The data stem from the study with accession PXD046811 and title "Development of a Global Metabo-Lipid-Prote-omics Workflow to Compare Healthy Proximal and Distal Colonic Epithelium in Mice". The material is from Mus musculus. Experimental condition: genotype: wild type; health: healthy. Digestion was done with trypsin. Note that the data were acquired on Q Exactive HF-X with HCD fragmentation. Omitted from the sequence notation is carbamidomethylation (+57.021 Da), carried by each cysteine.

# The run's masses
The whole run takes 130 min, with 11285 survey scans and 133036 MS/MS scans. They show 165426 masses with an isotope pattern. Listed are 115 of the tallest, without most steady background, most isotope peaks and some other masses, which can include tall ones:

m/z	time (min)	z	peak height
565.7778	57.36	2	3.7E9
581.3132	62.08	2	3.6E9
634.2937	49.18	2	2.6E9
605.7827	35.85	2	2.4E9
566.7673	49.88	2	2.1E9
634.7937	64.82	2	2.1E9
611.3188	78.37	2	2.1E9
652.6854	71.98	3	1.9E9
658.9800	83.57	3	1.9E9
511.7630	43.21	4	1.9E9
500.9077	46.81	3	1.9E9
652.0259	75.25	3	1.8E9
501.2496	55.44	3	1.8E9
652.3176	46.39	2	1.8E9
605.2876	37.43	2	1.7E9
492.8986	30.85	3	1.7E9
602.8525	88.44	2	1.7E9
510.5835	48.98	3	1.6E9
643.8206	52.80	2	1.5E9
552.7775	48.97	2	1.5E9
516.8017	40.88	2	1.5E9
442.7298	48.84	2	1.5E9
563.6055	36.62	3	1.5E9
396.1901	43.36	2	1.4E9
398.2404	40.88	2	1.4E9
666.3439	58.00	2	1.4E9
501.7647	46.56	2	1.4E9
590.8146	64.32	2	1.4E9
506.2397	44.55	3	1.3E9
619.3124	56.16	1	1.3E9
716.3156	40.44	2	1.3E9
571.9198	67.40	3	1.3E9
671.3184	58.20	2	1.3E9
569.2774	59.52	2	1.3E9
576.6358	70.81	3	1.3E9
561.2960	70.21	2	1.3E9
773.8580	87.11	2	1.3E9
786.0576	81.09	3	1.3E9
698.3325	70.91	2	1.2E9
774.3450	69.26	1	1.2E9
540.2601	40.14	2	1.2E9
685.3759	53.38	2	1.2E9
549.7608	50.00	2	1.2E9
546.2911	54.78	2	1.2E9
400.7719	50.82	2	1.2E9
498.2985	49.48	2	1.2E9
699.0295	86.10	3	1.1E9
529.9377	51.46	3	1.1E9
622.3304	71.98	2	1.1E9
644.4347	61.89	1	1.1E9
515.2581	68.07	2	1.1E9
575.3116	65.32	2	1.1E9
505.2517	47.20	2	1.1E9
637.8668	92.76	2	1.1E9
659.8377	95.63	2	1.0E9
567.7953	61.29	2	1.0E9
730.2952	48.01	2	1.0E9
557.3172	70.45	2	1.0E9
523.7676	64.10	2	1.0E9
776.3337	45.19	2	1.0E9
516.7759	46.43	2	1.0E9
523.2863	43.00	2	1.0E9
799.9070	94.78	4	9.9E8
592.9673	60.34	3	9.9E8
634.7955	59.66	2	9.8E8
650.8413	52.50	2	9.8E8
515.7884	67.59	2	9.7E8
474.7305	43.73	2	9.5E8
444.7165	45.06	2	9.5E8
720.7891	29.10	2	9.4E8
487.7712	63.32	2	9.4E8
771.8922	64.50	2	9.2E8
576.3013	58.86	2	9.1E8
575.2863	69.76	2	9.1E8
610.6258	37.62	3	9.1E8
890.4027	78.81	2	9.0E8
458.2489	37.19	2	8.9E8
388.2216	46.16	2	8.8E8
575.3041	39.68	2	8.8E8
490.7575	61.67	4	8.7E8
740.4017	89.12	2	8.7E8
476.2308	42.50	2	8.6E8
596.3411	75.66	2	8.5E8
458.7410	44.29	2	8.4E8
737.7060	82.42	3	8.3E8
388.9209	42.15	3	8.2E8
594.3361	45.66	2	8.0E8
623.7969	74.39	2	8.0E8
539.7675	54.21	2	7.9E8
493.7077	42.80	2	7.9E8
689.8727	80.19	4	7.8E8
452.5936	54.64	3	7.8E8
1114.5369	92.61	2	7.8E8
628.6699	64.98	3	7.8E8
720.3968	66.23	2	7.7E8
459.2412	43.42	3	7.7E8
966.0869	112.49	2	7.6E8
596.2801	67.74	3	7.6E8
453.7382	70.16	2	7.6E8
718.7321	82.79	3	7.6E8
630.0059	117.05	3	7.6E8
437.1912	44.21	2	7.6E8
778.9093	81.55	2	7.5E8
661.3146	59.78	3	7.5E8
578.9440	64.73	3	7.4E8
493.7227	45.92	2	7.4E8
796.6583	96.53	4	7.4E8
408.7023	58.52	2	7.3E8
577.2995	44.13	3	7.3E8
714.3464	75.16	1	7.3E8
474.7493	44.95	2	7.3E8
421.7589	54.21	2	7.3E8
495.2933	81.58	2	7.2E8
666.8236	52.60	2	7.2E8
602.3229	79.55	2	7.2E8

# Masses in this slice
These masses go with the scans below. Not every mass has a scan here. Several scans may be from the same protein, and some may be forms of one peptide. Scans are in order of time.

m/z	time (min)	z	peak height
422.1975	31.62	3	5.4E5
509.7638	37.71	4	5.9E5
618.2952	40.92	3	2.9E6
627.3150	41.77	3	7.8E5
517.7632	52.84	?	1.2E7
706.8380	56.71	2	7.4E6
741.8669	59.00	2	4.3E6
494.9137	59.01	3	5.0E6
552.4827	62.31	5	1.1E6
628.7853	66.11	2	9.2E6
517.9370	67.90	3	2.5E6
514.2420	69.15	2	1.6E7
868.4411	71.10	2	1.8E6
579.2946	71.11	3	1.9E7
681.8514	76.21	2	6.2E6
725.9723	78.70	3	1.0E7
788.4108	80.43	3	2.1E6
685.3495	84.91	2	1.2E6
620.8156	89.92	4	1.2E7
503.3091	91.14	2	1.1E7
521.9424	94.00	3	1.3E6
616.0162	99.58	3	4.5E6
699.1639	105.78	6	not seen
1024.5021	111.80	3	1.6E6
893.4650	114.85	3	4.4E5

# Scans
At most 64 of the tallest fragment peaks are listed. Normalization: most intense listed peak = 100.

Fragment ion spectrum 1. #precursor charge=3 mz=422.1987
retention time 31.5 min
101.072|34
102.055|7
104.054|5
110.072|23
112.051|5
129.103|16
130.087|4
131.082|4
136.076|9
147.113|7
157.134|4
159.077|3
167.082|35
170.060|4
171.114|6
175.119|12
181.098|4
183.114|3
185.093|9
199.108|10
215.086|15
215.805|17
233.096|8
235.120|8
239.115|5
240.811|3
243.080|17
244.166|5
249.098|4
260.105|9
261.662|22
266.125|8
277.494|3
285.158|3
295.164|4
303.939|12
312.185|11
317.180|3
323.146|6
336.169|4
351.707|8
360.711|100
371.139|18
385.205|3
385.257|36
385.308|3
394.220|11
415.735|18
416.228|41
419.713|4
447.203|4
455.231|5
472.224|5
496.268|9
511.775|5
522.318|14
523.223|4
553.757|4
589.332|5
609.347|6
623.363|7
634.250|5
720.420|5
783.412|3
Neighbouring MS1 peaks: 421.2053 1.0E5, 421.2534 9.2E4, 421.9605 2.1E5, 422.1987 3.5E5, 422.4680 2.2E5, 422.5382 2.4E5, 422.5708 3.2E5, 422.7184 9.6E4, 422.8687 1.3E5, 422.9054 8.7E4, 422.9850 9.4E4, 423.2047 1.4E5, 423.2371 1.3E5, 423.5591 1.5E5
Call: ASYCGHTEIAR
Confidence in the match: high, 90%
Also possible: -
Protein: Ankyrin repeat domain-containing protein 39 (Ankrd39, Q9D2X0)
Matched peaks:
immonium E: 102.055
immonium H: 110.072
a2: 131.082
immonium Y: 136.076
b2: 159.077
y1: 175.119
y8(2+): 472.224
y9(2+): 553.757
y5: 589.332
y7: 783.412

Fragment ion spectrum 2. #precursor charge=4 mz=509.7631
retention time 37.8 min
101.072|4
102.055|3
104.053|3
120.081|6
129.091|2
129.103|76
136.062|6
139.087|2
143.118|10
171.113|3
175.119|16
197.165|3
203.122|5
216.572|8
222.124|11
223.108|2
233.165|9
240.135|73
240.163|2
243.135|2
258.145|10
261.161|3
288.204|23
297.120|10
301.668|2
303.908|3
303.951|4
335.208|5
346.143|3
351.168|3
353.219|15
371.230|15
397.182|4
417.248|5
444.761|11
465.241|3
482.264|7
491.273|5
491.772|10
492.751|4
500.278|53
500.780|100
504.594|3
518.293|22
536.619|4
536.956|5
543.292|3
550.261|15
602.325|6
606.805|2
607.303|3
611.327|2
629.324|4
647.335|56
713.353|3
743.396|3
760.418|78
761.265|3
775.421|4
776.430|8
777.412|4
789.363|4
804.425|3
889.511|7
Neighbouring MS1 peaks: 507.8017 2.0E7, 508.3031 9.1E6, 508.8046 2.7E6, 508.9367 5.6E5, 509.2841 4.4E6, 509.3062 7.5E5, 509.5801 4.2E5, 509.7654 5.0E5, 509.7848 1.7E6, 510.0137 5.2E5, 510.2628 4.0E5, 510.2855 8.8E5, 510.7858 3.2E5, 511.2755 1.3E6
Call: AVEEPPQKEVPETPDSKR
Confidence in the match: high, 90%
Also possible: -
Protein: 17S U2 SnRNP complex component HTATSF1 (Htatsf1, Q8BGC0)
Matched peaks:
immonium Q: 101.072
immonium E: 102.055
a2: 143.118
b2: 171.113
y1: 175.119
y5(2+): 301.668
y8(2+): 465.241
y14(3+): 536.619
y14(3+) M+1: 536.956
y5: 602.325
y14(2+): 804.425

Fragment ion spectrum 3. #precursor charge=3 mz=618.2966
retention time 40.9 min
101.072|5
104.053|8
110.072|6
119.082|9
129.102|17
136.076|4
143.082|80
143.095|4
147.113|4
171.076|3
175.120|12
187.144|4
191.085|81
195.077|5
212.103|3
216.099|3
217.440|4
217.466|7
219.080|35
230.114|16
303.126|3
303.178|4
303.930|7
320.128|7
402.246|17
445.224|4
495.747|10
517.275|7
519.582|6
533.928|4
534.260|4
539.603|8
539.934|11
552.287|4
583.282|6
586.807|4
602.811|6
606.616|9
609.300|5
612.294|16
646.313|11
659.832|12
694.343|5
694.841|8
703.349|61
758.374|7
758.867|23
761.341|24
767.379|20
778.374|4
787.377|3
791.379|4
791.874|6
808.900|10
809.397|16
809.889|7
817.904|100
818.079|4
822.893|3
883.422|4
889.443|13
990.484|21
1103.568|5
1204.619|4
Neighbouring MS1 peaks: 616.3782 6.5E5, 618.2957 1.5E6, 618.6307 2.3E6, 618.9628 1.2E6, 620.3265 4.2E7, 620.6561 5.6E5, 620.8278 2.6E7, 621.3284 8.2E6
Call: SMTQSNTLTKDEDVQR
Confidence in the match: very high, 99%
Also possible: -
Protein: Serine/threonine-protein kinase MRCK beta (Cdc42bpb, Q7TT50)
Matched peaks:
immonium Q: 101.072
immonium M: 104.053
y1: 175.120
a2: 191.085
internal TQ-H2O: 212.103
internal QS: 216.099
b2: 219.080
internal TQ: 230.114
y2: 303.178
b3: 320.128
y3: 402.246
y7(2+): 445.224
y8(2+): 495.747
y4: 517.275
y9(2+): 552.287
y10(2+): 602.811
prec-H2O(3+): 612.294
y5: 646.313
y11(2+): 659.832
y12-H2O(2+): 694.343
y12-NH3(2+): 694.841
y12(2+): 703.349
y13-H2O(2+): 758.374
y13-NH3(2+): 758.867
y6: 761.341
y13(2+): 767.379
y14-H2O(2+): 808.900
y14-NH3(2+): 809.397
y14(2+): 817.904
y15(2+): 883.422
y7: 889.443
y8: 990.484
y9: 1103.568
y10: 1204.619

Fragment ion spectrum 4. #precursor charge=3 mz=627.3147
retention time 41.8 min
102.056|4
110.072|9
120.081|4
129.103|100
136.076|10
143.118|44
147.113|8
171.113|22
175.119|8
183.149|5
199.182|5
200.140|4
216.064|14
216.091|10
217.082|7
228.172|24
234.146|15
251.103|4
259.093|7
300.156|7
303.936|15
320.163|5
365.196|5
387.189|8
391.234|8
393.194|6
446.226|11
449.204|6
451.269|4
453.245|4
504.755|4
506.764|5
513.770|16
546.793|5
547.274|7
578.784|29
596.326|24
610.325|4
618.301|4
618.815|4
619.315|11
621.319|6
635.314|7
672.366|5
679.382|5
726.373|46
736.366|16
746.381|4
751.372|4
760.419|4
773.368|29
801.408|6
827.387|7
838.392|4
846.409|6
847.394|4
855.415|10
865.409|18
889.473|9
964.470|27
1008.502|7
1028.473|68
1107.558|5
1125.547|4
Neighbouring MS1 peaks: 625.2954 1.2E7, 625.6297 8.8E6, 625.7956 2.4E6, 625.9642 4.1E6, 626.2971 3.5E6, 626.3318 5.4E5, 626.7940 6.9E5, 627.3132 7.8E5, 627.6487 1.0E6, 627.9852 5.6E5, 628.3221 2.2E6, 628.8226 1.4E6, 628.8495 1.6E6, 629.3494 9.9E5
Compared with scan 2, this peptide measures about 156.10 Da lighter. The peaks in common include scan 2's b2. Moved by the same mass, divided by the ion's charge: that scan's y5 to 446.226 (y4 here), y8(2+) to 387.189 (y7(2+) here), y14(2+) to 726.373 (y13(2+) here).
Call: AVEEPPQKEVPETPDSK
Confidence in the match: very high, 99%
Also possible: -
Protein: 17S U2 SnRNP complex component HTATSF1 (Htatsf1, Q8BGC0)
Matched peaks:
immonium E: 102.056
y1-H2O: 129.103
a2: 143.118
y1: 147.113
b2: 171.113
y2: 234.146
b3: 300.156
y7(2+): 387.189
y4: 446.226
internal PPQK: 451.269
b9(2+): 504.755
y5: 547.274
internal PPQKEV: 679.382
y13(2+): 726.373
y7: 773.368
y15-H2O(2+): 846.409
y15(2+): 855.415
b9: 1008.502

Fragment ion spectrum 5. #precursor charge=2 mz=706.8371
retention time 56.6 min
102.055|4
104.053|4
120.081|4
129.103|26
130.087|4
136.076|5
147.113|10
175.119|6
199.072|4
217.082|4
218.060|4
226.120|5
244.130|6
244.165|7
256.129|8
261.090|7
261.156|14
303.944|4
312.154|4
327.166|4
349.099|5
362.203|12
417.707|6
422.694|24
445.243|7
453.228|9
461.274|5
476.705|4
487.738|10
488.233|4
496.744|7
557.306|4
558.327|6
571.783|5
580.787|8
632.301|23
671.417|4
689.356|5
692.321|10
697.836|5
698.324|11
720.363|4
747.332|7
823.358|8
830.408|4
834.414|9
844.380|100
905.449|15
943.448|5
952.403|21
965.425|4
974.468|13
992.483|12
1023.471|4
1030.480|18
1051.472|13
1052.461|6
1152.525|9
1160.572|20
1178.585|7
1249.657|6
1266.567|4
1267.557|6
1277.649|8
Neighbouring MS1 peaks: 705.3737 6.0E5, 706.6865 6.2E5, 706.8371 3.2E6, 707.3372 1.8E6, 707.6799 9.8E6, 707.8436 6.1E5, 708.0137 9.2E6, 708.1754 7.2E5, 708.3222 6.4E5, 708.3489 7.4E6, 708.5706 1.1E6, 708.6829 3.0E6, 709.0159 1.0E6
Call: RCEFVMEVTNK
Confidence in the match: very high, 99%
Also possible: -
Protein: UTP--glucose-1-phosphate uridylyltransferase (Ugp2, Q91ZJ5)
Matched peaks:
immonium E: 102.055
immonium M: 104.053
immonium F: 120.081
y1-H2O: 129.103
y1-NH3: 130.087
y1: 147.113
y2-NH3: 244.130
y2: 261.156
y3: 362.203
y4: 461.274
b7(2+): 476.705
b5: 692.321
prec-H2O(2+): 697.836
prec-NH3(2+): 698.324
b6: 823.358
b7: 952.403
a8: 1023.471
b8: 1051.472
b9: 1152.525
b10: 1266.567
Likely co-fragmented peptide: ALRTDYNASVSVPDSSGPER, charge 3, m/z 707.68; its peaks: y1 175.119, b5 557.306, y6 632.301, y7 747.332, b7 834.414, y8 844.380, b8 905.449, y9 943.448, b9 992.483, y10 1030.480, b11 1178.585, b12 1277.649

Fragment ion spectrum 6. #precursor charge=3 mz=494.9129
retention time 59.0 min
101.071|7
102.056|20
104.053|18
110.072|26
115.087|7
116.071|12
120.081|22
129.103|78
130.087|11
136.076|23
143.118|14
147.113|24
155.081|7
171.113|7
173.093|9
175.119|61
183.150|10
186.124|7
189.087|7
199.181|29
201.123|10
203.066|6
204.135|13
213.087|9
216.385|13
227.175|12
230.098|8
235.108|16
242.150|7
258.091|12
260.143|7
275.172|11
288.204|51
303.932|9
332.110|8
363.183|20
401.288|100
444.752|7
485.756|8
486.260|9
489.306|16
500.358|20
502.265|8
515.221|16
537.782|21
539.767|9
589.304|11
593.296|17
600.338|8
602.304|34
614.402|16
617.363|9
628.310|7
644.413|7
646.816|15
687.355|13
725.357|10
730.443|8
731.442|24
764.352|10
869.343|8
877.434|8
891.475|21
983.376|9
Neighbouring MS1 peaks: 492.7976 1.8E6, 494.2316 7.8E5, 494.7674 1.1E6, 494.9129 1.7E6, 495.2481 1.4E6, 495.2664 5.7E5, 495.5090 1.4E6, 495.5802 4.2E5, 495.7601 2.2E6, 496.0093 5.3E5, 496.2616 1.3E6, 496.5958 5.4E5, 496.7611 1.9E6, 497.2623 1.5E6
Call: MKYDESDNVLIR
Confidence in the match: very high, 98%
Also possible: -
Protein: Mitochondrial import inner membrane translocase subunit TIM44 (Timm44, O35857)
Matched peaks:
immonium E: 102.056
immonium M: 104.053
immonium Y: 136.076
y1: 175.119
b2: 260.143
y2: 288.204
internal DES: 332.110
y3: 401.288
y4: 500.358
y5: 614.402
b7: 869.343
b8: 983.376

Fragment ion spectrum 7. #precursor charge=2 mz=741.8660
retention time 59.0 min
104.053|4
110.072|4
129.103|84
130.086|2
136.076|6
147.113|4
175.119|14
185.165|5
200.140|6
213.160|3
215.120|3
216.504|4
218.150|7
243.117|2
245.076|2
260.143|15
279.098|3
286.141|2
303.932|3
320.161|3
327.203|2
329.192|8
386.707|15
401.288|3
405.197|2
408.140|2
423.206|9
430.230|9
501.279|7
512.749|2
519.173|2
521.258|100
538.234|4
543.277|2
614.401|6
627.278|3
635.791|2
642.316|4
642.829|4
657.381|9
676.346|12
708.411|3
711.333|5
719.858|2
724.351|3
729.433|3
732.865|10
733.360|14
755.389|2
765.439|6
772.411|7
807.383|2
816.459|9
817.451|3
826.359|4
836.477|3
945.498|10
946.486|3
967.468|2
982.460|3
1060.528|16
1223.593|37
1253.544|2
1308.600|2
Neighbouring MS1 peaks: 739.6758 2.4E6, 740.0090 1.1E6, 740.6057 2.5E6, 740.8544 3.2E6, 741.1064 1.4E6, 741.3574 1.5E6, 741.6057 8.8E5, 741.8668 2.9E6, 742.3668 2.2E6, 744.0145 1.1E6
The same neutral mass as scan 6, at another charge and at about the same time. The peaks in common include that scan's b2, y1, y3 and y5.
Call: MKYDESDNVLIR
Confidence in the match: very high, 99%
Also possible: -
Protein: Mitochondrial import inner membrane translocase subunit TIM44 (Timm44, O35857)
Matched peaks:
immonium M: 104.053
immonium Y: 136.076
y1: 175.119
b2-NH3: 243.117
b2: 260.143
internal NVL: 327.203
y3: 401.288
b3-H2O: 405.197
internal YDE: 408.140
b3: 423.206
b4: 538.234
y5: 614.401
y11(2+): 676.346
y6: 729.433
prec-H2O(2+): 732.865
prec-NH3(2+): 733.360
y7: 816.459
y8: 945.498
y9: 1060.528
y10: 1223.593

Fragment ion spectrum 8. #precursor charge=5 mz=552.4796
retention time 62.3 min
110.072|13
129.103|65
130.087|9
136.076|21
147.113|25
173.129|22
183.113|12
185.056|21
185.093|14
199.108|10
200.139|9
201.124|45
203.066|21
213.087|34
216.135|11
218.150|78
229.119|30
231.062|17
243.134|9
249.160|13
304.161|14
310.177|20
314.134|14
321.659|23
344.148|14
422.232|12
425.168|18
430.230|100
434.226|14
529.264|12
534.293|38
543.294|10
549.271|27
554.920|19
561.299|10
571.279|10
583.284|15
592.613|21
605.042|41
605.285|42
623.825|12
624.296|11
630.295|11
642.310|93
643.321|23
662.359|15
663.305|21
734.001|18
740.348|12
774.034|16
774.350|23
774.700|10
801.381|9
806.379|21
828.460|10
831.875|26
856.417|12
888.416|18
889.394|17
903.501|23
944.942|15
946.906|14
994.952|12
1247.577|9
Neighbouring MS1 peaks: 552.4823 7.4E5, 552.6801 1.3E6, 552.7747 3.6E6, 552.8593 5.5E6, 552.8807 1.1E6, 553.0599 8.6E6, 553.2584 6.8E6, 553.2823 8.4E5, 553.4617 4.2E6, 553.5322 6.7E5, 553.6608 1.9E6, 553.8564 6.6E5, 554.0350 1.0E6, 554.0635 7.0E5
Call: RPQPSGSKEDKDGSLEVTGQLGDVMK
Confidence in the match: low, 60%
Also possible: -
Protein: Lon protease homolog, mitochondrial (Lonp1, Q8CGK3), if the peptide is right
Matched peaks:
y1-H2O: 129.103
y1-NH3: 130.087
y1: 147.113
y5: 549.271
b16(3+): 571.279
y6: 662.359
b16(2+): 856.417

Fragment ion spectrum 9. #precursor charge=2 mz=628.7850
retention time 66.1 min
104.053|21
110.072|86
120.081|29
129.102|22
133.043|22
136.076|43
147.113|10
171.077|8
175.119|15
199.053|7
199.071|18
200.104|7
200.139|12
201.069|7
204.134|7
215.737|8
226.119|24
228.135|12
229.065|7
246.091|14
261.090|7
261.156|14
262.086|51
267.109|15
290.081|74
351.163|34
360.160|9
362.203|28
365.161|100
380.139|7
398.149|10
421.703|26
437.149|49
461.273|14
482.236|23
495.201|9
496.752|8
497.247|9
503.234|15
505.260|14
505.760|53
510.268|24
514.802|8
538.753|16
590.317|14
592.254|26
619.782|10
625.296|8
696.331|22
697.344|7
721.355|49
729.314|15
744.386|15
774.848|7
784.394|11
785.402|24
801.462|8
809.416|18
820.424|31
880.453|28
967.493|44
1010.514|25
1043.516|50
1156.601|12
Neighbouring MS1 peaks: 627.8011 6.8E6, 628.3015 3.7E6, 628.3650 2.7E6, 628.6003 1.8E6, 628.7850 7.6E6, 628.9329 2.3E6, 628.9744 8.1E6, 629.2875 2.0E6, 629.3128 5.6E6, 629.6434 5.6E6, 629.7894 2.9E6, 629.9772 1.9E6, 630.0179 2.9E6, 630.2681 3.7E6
Compared with scan 5, this peptide measures about 156.10 Da lighter. Recurring here: scan 5's y1, y2, y3 and y4.
Call: CEFVMEVTNK
Confidence in the match: very high, 99%
Also possible: -
Protein: UTP--glucose-1-phosphate uridylyltransferase (Ugp2, Q91ZJ5)
Matched peaks:
immonium M: 104.053
immonium F: 120.081
y1-H2O: 129.102
a1: 133.043
y1: 147.113
y2: 261.156
a2: 262.086
b2: 290.081
internal VME: 360.160
y3: 362.203
b3: 437.149
y4: 461.273
y5: 590.317
prec-H2O(2+): 619.782
y6: 721.355
y7: 820.424
y8: 967.493
Likely co-fragmented peptide: HEMPPHIYAIADTAYR, charge 3, m/z 628.97; its peaks: y1 175.119, b2 267.109, b3 398.149, b4 495.201, y4 510.268, b5 592.254, y5 625.296, y6 696.331, b6 729.314, y7 809.416, y8 880.453, y9 1043.516, y10 1156.601

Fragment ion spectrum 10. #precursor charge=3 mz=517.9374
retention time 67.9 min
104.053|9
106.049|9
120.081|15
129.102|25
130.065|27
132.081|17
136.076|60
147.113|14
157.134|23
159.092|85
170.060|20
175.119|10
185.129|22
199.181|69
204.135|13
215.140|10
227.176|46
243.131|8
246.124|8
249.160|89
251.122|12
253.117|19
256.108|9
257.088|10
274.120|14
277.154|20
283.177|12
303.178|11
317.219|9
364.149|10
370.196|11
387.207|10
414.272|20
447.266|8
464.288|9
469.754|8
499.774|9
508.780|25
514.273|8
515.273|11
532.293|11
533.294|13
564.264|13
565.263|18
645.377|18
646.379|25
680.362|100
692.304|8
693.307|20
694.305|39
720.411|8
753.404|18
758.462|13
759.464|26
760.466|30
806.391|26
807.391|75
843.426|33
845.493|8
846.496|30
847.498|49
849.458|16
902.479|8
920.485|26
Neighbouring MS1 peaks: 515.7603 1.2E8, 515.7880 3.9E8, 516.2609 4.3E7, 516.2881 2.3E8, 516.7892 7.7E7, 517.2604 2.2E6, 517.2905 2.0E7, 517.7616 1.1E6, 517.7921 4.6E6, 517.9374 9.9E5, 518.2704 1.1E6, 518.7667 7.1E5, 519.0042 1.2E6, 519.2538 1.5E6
Call: LCSFVDKLTAQNR
Confidence in the match: low, 60%
Also possible: -
Protein: Serine/threonine-protein kinase MRCK beta (Cdc42bpb, Q7TT50), if the peptide is right
Matched peaks:
immonium F: 120.081
y1: 175.119
a2: 246.124
b2-H2O: 256.108
b2: 274.120
y9-NH3(2+): 514.273

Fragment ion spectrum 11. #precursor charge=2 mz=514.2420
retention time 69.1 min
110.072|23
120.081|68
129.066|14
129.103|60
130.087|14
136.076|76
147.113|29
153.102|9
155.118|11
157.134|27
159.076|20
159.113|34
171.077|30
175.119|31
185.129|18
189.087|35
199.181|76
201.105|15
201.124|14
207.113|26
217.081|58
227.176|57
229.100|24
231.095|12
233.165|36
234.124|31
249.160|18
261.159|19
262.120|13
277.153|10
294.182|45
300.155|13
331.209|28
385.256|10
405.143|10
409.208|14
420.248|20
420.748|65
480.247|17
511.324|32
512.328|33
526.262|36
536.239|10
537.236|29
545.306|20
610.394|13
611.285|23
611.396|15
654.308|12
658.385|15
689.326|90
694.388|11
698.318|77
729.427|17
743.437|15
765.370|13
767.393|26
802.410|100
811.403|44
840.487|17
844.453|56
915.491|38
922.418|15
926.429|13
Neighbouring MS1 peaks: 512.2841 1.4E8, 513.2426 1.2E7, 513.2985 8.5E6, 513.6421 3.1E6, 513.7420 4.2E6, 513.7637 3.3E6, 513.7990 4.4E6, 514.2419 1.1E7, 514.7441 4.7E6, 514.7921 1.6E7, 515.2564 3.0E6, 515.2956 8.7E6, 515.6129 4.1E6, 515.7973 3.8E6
Call: TDISMADFK
Confidence in the match: very high, 99%
Also possible: -
Protein: Polymeric immunoglobulin receptor (Pigr, O70570)
Matched peaks:
immonium F: 120.081
y1-H2O: 129.103
y1-NH3: 130.087
y1: 147.113
a2: 189.087
b2: 217.081
y2-NH3: 277.153
y2: 294.182
internal SMAD: 405.143
y3: 409.208
y4: 480.247
y5: 611.285
y6: 698.318
y7: 811.403
y8: 926.429

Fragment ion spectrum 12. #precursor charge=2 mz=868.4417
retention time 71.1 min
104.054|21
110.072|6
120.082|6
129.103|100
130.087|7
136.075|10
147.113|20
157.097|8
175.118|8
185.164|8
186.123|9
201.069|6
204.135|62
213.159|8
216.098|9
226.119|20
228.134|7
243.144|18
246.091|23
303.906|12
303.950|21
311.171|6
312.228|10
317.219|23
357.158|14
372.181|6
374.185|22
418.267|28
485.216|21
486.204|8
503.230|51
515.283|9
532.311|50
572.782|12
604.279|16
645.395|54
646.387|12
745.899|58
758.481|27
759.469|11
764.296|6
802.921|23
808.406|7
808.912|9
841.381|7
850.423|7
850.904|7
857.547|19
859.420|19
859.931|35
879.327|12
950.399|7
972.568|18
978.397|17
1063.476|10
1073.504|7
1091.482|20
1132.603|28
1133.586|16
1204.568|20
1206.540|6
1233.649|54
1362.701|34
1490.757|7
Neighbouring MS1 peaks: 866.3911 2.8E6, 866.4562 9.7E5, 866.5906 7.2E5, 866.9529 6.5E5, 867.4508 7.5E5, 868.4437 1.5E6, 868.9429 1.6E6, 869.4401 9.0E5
Call: MNKETCDVIINTLGK
Confidence in the match: very high, 99%
Also possible: -
Protein: Polymeric immunoglobulin receptor (Pigr, O70570)
Matched peaks:
immonium M: 104.054
y1-H2O: 129.103
y1-NH3: 130.087
y1: 147.113
internal VI-CO: 185.164
y2-H2O: 186.123
y2: 204.135
internal VI: 213.159
internal NT: 216.098
internal IN: 228.134
internal NK: 243.144
b2: 246.091
y3: 317.219
b3-NH3: 357.158
b3: 374.185
y4: 418.267
b4-H2O: 485.216
b4-NH3: 486.204
b4: 503.230
y5-NH3: 515.283
y5: 532.311
b5: 604.279
y6: 645.395
y13(2+): 745.899
y7: 758.481
b6: 764.296
y14(2+): 802.921
y8: 857.547
prec-NH3(2+): 859.931
b7: 879.327
y9: 972.568
b8: 978.397
b9: 1091.482
y10: 1132.603
b10: 1204.568
y11: 1233.649
y12: 1362.701

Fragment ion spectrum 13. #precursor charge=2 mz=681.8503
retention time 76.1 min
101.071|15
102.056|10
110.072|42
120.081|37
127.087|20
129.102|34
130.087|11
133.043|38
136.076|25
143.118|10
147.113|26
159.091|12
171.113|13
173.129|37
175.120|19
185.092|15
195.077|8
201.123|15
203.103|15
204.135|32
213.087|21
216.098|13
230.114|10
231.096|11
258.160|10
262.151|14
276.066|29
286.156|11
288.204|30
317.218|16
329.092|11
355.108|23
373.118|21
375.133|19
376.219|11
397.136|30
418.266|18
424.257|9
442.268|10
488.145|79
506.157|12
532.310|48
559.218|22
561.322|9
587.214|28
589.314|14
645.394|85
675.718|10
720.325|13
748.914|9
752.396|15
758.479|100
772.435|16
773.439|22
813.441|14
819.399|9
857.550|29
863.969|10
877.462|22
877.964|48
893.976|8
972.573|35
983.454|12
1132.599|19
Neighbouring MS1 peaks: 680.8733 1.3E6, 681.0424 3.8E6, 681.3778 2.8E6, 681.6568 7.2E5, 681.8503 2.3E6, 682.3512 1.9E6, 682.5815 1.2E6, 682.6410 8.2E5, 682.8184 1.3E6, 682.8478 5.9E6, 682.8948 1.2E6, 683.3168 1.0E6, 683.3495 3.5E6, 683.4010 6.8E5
Relative to scan 12, this peptide measures about 373.18 Da lighter. The peaks in common include scan 12's y3, y4, y5, y6, y7, y8, y9 and y10. Moved by the same mass: that scan's b5 to 231.096 (b2 here), b7 to 506.157 (b4 here).
Call: ETCDVIINTLGK
Confidence in the match: very high, 99%
Also possible: -
Protein: Polymeric immunoglobulin receptor (Pigr, O70570)
Matched peaks:
a1: 102.056
y1-H2O: 129.102
y1-NH3: 130.087
immonium C(cam): 133.043
internal LG-CO: 143.118
y1: 147.113
internal LG: 171.113
a2: 203.103
y2: 204.135
b2-H2O: 213.087
internal NT: 216.098
b2: 231.096
internal CD: 276.066
y3: 317.218
b3-H2O: 373.118
internal CDV: 375.133
y4: 418.266
internal IINT: 442.268
b4-H2O: 488.145
b4: 506.157
y5: 532.310
b5-H2O: 587.214
y6: 645.394
y7: 758.479
y8: 857.550
y9: 972.573
y10: 1132.599

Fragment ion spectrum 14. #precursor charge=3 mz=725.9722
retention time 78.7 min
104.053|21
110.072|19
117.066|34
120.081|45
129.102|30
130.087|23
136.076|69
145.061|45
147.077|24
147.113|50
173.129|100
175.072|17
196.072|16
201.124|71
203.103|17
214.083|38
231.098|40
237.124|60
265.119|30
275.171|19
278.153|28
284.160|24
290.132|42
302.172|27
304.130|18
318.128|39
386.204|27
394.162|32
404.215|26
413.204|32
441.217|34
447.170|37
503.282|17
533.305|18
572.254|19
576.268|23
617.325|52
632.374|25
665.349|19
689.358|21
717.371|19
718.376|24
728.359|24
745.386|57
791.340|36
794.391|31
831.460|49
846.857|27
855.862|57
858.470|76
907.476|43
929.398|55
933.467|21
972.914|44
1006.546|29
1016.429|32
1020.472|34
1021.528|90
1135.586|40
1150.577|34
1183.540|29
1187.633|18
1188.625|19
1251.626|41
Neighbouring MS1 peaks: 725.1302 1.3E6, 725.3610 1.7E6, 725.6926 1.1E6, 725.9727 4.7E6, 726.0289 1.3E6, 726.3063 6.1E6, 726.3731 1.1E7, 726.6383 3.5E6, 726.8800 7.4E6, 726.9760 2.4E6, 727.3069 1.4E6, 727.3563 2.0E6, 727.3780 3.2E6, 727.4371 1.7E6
Call: GSSSFECTHYSSYLEYMK
Confidence in the match: very high, 99%
Also possible: -
Protein: Catechol O-methyltransferase (Comt, O88587)
Matched peaks:
immonium M: 104.053
immonium H: 110.072
a2: 117.066
immonium F: 120.081
y1-H2O: 129.102
y1-NH3: 130.087
immonium Y: 136.076
b2: 145.061
y1: 147.113
b3-H2O: 214.083
y2: 278.153
y3: 441.217
y12(2+): 791.340
y13-H2O(2+): 846.857
y13(2+): 855.862
y14(2+): 929.398
y15(2+): 972.914
y16(2+): 1016.429
y8: 1020.472
y9: 1183.540

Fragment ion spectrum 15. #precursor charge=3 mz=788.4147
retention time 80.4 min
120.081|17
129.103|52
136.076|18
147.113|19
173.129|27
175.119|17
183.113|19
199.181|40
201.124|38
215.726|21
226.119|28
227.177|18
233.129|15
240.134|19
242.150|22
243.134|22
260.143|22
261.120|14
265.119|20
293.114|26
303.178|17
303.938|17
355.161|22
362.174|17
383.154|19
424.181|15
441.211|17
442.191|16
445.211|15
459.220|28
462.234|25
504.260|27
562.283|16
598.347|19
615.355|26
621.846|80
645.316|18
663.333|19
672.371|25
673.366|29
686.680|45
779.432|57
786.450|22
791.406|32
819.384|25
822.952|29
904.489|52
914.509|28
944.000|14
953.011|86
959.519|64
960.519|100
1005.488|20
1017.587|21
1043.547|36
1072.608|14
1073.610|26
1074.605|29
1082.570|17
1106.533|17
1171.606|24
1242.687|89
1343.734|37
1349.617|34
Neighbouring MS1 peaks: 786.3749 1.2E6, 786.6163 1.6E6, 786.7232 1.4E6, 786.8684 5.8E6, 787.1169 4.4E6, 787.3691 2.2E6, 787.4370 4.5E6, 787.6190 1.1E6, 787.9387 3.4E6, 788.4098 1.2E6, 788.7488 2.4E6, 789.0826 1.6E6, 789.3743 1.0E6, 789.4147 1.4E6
Call: LSGSNPYTTVTPQIINSKWEK
Confidence in the match: very high, 99%
Also possible: -
Protein: Alpha-actinin-4 (Actn4, P57780)
Matched peaks:
y1-H2O: 129.103
immonium Y: 136.076
y1: 147.113
a2: 173.129
b2-H2O: 183.113
b2: 201.124
b3-H2O: 240.134
internal PYT: 362.174
b5-H2O: 441.211
b5-NH3: 442.191
y3-NH3: 445.211
b5: 459.220
y3: 462.234
y10(2+): 621.846
internal PYTTVT: 663.333
y11(2+): 672.371
y6: 791.406
y14(2+): 822.952
y7: 904.489
y16-H2O(2+): 944.000
y16(2+): 953.011
y10: 1242.687
y11: 1343.734
Likely co-fragmented peptide: EYLQEQLEQLQR, charge 2, m/z 788.90; its peaks: y1 175.119, b2 293.114, y2 303.178, y5 673.366, y6 786.450, y7 914.509, y8 1043.547, y9 1171.606

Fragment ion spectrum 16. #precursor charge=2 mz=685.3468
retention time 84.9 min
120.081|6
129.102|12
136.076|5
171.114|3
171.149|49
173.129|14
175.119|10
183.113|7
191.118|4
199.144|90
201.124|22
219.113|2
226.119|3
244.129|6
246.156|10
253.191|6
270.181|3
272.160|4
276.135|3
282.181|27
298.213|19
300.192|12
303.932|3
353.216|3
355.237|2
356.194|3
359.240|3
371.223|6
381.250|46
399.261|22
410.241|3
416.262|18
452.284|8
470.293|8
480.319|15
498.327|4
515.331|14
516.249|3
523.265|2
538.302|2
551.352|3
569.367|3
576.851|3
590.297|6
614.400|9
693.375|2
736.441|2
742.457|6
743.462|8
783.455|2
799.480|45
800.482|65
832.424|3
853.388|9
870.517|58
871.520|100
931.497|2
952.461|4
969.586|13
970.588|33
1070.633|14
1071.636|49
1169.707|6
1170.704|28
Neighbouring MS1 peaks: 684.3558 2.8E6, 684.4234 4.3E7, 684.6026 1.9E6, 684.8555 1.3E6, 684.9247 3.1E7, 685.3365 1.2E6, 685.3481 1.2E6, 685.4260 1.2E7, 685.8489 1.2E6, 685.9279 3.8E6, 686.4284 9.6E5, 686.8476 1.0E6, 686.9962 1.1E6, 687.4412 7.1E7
Call: AFGYVEIPCVSK
Confidence in the match: moderate, 70%
Also possible: -
Protein: Phosphopantothenoylcysteine decarboxylase (Ppcdc, Q8BZB2), if the peptide is right
Matched peaks:
immonium F: 120.081
y1-H2O: 129.102
immonium Y: 136.076
a2: 191.118
b2: 219.113
b3: 276.135
y5: 590.297
y7: 832.424
y8: 931.497
Likely co-fragmented peptide: VVVTVAGQVVGLAR, charge 2, m/z 684.42; its peaks: y1 175.119, b2 199.144, y2 246.156, b3 298.213, y3 359.240, b4 399.261, y4 416.262, b5 498.327, y5 515.331, b6 569.367, y6 614.400, y7 742.457, y8 799.480, y9 870.517, y10 969.586, y11 1070.633, y12 1169.707

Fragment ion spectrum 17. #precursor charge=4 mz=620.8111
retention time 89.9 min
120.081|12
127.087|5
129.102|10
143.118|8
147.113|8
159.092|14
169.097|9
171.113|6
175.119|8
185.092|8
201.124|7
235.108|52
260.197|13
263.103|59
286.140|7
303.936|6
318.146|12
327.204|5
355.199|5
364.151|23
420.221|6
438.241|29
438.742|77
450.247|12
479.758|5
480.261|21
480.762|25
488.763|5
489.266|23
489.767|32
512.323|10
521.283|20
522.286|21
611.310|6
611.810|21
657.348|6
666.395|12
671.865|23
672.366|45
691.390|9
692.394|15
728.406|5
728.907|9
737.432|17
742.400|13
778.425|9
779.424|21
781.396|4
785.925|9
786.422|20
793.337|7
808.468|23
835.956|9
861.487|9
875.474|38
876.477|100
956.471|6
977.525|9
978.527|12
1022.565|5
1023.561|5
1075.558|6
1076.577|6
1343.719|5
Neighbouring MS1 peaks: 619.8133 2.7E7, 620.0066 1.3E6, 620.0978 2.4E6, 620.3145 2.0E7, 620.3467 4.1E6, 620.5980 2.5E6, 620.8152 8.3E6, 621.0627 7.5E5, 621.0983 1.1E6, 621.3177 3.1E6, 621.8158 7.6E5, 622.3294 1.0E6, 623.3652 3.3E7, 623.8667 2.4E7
Call: AHALSDESWGLVESHPYLALER
Confidence in the match: low, 60%
Also possible: -
Protein: Growth factor receptor-bound protein 7 (Grb7, Q03160), if the peptide is right
Matched peaks:
immonium W: 159.092
y1: 175.119
b5: 480.261
y11(2+): 657.348
y13(2+): 742.400
y7: 861.487
Likely co-fragmented peptide: DFTPSGIAGAFR, charge 2, m/z 619.81; its peaks: b2 263.103, b3 364.151, y4 450.247, y5 521.283, y7 691.390, y8 778.425, y9 875.474

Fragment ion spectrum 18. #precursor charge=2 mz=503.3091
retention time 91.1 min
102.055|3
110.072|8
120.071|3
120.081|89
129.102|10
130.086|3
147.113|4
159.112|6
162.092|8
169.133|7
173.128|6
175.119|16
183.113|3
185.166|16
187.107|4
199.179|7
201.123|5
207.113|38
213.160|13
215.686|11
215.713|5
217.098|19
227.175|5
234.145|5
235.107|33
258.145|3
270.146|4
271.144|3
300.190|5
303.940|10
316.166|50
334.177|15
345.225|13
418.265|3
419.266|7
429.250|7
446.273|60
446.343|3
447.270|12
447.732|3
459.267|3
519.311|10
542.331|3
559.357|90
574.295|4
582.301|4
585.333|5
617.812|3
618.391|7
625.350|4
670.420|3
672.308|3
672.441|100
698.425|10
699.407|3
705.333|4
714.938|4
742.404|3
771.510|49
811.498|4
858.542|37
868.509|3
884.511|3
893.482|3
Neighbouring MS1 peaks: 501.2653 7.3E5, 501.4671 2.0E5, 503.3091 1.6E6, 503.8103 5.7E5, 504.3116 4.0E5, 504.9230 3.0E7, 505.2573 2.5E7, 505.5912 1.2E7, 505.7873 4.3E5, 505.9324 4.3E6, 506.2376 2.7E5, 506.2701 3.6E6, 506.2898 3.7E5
Call: FSVLITGLR
Confidence in the match: very high, 99%
Also possible: -
Protein: Polymeric immunoglobulin receptor (Pigr, O70570)
Matched peaks:
immonium F: 120.081
internal SV-CO: 159.112
y1: 175.119
internal VL-CO: 185.166
internal SV: 187.107
internal LI-CO: 199.179
a2: 207.113
internal VL: 213.160
b2-H2O: 217.098
internal LI: 227.175
b2: 235.107
internal SVL: 300.190
b3-H2O: 316.166
b3: 334.177
y3: 345.225
b4-H2O: 429.250
y4: 446.273
b5-H2O: 542.331
y5: 559.357
y6: 672.441
y7: 771.510
y8: 858.542

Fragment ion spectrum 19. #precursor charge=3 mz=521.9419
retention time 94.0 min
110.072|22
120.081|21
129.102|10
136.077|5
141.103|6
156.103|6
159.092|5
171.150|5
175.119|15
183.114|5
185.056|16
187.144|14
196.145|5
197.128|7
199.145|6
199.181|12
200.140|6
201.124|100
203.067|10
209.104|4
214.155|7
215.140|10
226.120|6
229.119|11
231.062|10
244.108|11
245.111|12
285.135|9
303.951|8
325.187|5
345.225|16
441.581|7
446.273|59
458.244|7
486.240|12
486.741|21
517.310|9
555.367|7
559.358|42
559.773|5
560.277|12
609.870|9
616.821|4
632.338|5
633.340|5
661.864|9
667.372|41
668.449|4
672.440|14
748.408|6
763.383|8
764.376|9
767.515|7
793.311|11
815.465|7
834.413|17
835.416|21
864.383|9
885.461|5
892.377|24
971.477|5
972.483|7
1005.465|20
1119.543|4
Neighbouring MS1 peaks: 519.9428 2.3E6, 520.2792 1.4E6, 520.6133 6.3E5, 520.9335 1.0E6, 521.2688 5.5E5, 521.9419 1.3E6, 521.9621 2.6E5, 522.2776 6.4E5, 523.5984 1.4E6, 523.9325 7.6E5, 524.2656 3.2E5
Relative to scan 18, this peptide measures about 558.20 Da heavier. The peaks in common include scan 18's y1, y3, y4, y5 and y6. Moved by the same mass: that scan's b2 to 793.311 (b7 here), b3 to 892.377 (b8 here).
Call: DDN(+0.98)GRFSVLITGLR
Confidence in the match: very high, 98%
Also possible: -
Protein: Polymeric immunoglobulin receptor (Pigr, O70570)
Matched peaks:
immonium F: 120.081
y1: 175.119
a2: 203.067
b2: 231.062
y3: 345.225
y4: 446.273
y5: 559.358
b10(2+): 559.773
y11(2+): 609.870
y6: 672.440
b7: 793.311
a8: 864.383
b8: 892.377
b9: 1005.465

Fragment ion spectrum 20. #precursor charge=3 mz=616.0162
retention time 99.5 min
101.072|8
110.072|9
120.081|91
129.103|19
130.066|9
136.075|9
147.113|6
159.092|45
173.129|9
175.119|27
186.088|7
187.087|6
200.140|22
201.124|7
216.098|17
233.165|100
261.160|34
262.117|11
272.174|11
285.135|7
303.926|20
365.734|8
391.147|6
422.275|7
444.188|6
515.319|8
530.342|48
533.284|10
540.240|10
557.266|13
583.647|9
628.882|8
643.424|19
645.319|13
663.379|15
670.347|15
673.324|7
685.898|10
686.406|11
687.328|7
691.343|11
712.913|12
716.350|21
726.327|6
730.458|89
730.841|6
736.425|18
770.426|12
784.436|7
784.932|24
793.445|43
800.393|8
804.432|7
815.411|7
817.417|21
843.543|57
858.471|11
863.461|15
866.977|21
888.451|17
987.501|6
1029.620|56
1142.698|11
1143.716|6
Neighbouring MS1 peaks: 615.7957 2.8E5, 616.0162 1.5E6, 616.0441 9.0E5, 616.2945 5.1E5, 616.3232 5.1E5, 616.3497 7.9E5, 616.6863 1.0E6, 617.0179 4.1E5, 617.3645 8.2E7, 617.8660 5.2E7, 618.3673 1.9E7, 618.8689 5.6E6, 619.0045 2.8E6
Call: IFNTNNLWISLGAVKR
Confidence in the match: very high, 99%
Also possible: -
Protein: UTP--glucose-1-phosphate uridylyltransferase (Ugp2, Q91ZJ5)
Matched peaks:
immonium F: 120.081
immonium W: 159.092
internal IS-CO: 173.129
y1: 175.119
internal IS: 201.124
internal NT: 216.098
a2: 233.165
b2: 261.160
internal FN: 262.117
y7(2+): 365.734
y8(2+): 422.275
y9(2+): 515.319
y5: 530.342
y11(2+): 628.882
y6: 643.424
y12(2+): 685.898
y12(2+) M+1: 686.406
y7: 730.458
y13(2+): 736.425
y14-H2O(2+): 784.436
y14-NH3(2+): 784.932
y14(2+): 793.445
b7-NH3: 800.393
b7: 817.417
y8: 843.543
y15-NH3(2+): 858.471
y15(2+): 866.977
y9: 1029.620
y10: 1142.698
Likely co-fragmented peptide: FHVNFAVGQDDGADVAFHFNPR, charge 4, m/z 615.79; its peaks: y2 272.174, b2 285.135, y4 533.284, b5 645.319, y5 670.347, b6 716.350, y7 888.451

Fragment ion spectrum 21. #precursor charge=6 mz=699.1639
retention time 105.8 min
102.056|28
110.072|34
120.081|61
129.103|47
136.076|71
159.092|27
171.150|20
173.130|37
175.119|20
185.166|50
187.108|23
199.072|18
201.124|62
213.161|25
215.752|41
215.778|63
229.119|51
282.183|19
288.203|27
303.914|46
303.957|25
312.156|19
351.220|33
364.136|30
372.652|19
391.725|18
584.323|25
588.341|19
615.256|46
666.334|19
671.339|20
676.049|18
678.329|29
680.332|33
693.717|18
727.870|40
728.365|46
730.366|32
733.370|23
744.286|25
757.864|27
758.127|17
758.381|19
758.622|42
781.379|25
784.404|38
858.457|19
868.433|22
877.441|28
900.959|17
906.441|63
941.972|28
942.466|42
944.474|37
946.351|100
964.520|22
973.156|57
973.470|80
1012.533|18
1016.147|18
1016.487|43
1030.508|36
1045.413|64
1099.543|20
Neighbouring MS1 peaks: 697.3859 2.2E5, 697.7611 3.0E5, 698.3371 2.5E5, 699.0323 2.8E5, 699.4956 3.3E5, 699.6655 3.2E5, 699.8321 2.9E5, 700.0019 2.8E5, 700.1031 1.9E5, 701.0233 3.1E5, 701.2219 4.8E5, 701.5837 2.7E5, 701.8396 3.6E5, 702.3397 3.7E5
Call: RDDNNESDVVESLDEIYHTGTFAQIHEMQDLGDKLR
Confidence in the match: high, 90%
Also possible: -
Protein: Lon protease homolog, mitochondrial (Lonp1, Q8CGK3)
Matched peaks:
immonium E: 102.056
immonium H: 110.072
immonium F: 120.081
immonium Y: 136.076
y1: 175.119
y2: 288.203
y6(2+): 351.220
b6-NH3(2+): 364.136
b6(2+): 372.652
y5: 588.341
b5: 615.256
y11(2+): 671.339
y12(2+): 727.870
y12(2+) M+1: 728.365
b6: 744.286
y15(2+): 900.959
y23(3+): 906.441
y16-H2O(2+): 942.466
b8: 946.351
y25(3+): 973.156
y26(3+): 1016.147
y26(3+) M+1: 1016.487
y18(2+): 1030.508
b9: 1045.413

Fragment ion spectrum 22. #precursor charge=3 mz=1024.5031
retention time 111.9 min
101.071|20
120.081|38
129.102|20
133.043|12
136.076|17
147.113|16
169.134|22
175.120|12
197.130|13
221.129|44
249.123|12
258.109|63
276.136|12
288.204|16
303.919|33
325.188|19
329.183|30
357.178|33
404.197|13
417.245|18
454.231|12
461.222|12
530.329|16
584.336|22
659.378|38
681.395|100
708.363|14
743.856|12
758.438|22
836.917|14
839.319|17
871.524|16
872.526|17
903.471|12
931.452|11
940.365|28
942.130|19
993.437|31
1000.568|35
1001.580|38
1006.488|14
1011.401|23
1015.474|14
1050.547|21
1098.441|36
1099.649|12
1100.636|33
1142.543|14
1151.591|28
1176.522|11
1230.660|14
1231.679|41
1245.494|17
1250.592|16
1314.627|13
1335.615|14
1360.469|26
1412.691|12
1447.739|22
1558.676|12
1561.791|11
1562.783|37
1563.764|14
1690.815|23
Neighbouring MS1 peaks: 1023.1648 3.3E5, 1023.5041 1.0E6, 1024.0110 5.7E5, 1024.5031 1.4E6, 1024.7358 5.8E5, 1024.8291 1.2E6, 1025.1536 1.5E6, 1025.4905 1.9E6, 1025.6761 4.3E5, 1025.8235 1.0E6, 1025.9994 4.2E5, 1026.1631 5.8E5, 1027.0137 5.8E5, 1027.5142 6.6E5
Call: TFPVQEYFLEDCIQMTQFIPPPKDK
Confidence in the match: low, 60%
Also possible: -
Protein: ATP-dependent RNA helicase A (Dhx9, O70133), if the peptide is right
Matched peaks:
immonium Q: 101.071
immonium F: 120.081
y1-H2O: 129.102
immonium C(cam): 133.043
immonium Y: 136.076
y1: 147.113
a2: 221.129
b2: 249.123
y5: 584.336
y6: 681.395
Likely co-fragmented peptide: ADAVQDSEMVELVELEIR, charge 2, m/z 1023.51; its peaks: y1 175.120, b3 258.109, y2 288.204, b4 357.178, y3 417.245, y4 530.329, y6 758.438, y7 871.524, y8 1000.568

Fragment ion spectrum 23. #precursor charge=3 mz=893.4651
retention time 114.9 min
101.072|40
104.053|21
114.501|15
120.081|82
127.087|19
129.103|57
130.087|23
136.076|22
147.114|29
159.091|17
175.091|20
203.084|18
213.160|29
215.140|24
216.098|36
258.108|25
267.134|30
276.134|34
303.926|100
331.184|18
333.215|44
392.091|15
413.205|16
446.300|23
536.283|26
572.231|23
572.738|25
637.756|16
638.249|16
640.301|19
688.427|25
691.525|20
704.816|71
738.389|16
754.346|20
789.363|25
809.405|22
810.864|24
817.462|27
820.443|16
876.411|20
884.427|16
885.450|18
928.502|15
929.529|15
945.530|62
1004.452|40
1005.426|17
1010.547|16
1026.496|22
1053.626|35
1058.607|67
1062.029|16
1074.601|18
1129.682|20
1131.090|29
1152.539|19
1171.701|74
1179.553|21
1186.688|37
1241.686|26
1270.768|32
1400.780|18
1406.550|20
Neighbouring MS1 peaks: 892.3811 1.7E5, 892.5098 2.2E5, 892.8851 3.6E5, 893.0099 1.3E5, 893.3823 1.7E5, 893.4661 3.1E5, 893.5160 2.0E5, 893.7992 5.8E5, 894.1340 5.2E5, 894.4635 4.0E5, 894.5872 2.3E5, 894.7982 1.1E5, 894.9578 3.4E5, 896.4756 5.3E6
Call: KAMSQDGASQFQEVILQELELSVK
Confidence in the match: very high, 99%
Also possible: -
Protein: UTP--glucose-1-phosphate uridylyltransferase (Ugp2, Q91ZJ5)
Matched peaks:
immonium Q: 101.072
immonium M: 104.053
immonium F: 120.081
y1-H2O: 129.103
y1-NH3: 130.087
y1: 147.114
internal VI: 213.160
y4-NH3(2+): 215.140
internal SQ: 216.098
internal QE: 258.108
internal QF: 276.134
b3: 331.184
y3: 333.215
y4: 446.300
y6: 688.427
b13(2+): 704.816
b14(2+): 754.346
b8: 789.363
y8-NH3: 928.502
y8: 945.530
b10: 1004.452
y9: 1058.607
y20(2+): 1131.090
y10: 1171.701
y11: 1270.768

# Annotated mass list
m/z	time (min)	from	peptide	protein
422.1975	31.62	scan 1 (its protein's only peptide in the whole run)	ASYCGHTEIAR	Ankrd39 (rests on one peptide)
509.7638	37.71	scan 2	AVEEPPQKEVPETPDSKR	Htatsf1
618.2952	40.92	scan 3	SMTQSNTLTKDEDVQR	Cdc42bpb
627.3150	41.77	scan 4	AVEEPPQKEVPETPDSK	Htatsf1
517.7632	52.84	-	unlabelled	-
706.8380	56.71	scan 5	RCEFVMEVTNK	Ugp2
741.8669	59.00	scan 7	MKYDESDNVLIR	Timm44
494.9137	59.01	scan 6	MKYDESDNVLIR	Timm44
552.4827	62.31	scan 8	RPQPSGSKEDKDGSLEVTGQLGDVMK (uncertain)	Lonp1, if the peptide is right
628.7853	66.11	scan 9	CEFVMEVTNK	Ugp2
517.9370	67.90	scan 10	LCSFVDKLTAQNR (uncertain)	Cdc42bpb, if the peptide is right
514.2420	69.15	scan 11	TDISMADFK	Pigr
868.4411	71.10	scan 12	MNKETCDVIINTLGK	Pigr
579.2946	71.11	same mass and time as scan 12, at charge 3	MNKETCDVIINTLGK	Pigr
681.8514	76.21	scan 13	ETCDVIINTLGK	Pigr
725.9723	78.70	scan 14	GSSSFECTHYSSYLEYMK	Comt
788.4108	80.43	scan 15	LSGSNPYTTVTPQIINSKWEK	Actn4
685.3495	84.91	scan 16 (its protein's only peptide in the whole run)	AFGYVEIPCVSK (uncertain)	Ppcdc, if the peptide is right (rests on one peptide)
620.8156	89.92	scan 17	AHALSDESWGLVESHPYLALER (uncertain)	Grb7, if the peptide is right
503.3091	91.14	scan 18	FSVLITGLR	Pigr
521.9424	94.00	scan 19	DDN(+0.98)GRFSVLITGLR	Pigr
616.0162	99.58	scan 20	IFNTNNLWISLGAVKR	Ugp2
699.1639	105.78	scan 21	RDDNNESDVVESLDEIYHTGTFAQIHEMQDLGDKLR	Lonp1
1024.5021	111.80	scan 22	TFPVQEYFLEDCIQMTQFIPPPKDK (uncertain)	Dhx9, if the peptide is right
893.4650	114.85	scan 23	KAMSQDGASQFQEVILQELELSVK	Ugp2

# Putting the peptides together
- Scans 2 and 4: 2 peptides of 17S U2 SnRNP complex component HTATSF1 (Htatsf1, Q8BGC0). These scans cover residues 97-114 of its 757 residues.
- Scans 5, 9, 20 and 23: 4 peptides of UTP--glucose-1-phosphate uridylyltransferase (Ugp2, Q91ZJ5). These scans cover residues 10-33, 275-285 and 326-341 of its 508 residues.
- Scans 11, 12, 13, 18 and 19: 5 peptides of Polymeric immunoglobulin receptor (Pigr, O70570). These scans cover residues 273-287, 302-315 and 686-694 of its 771 residues.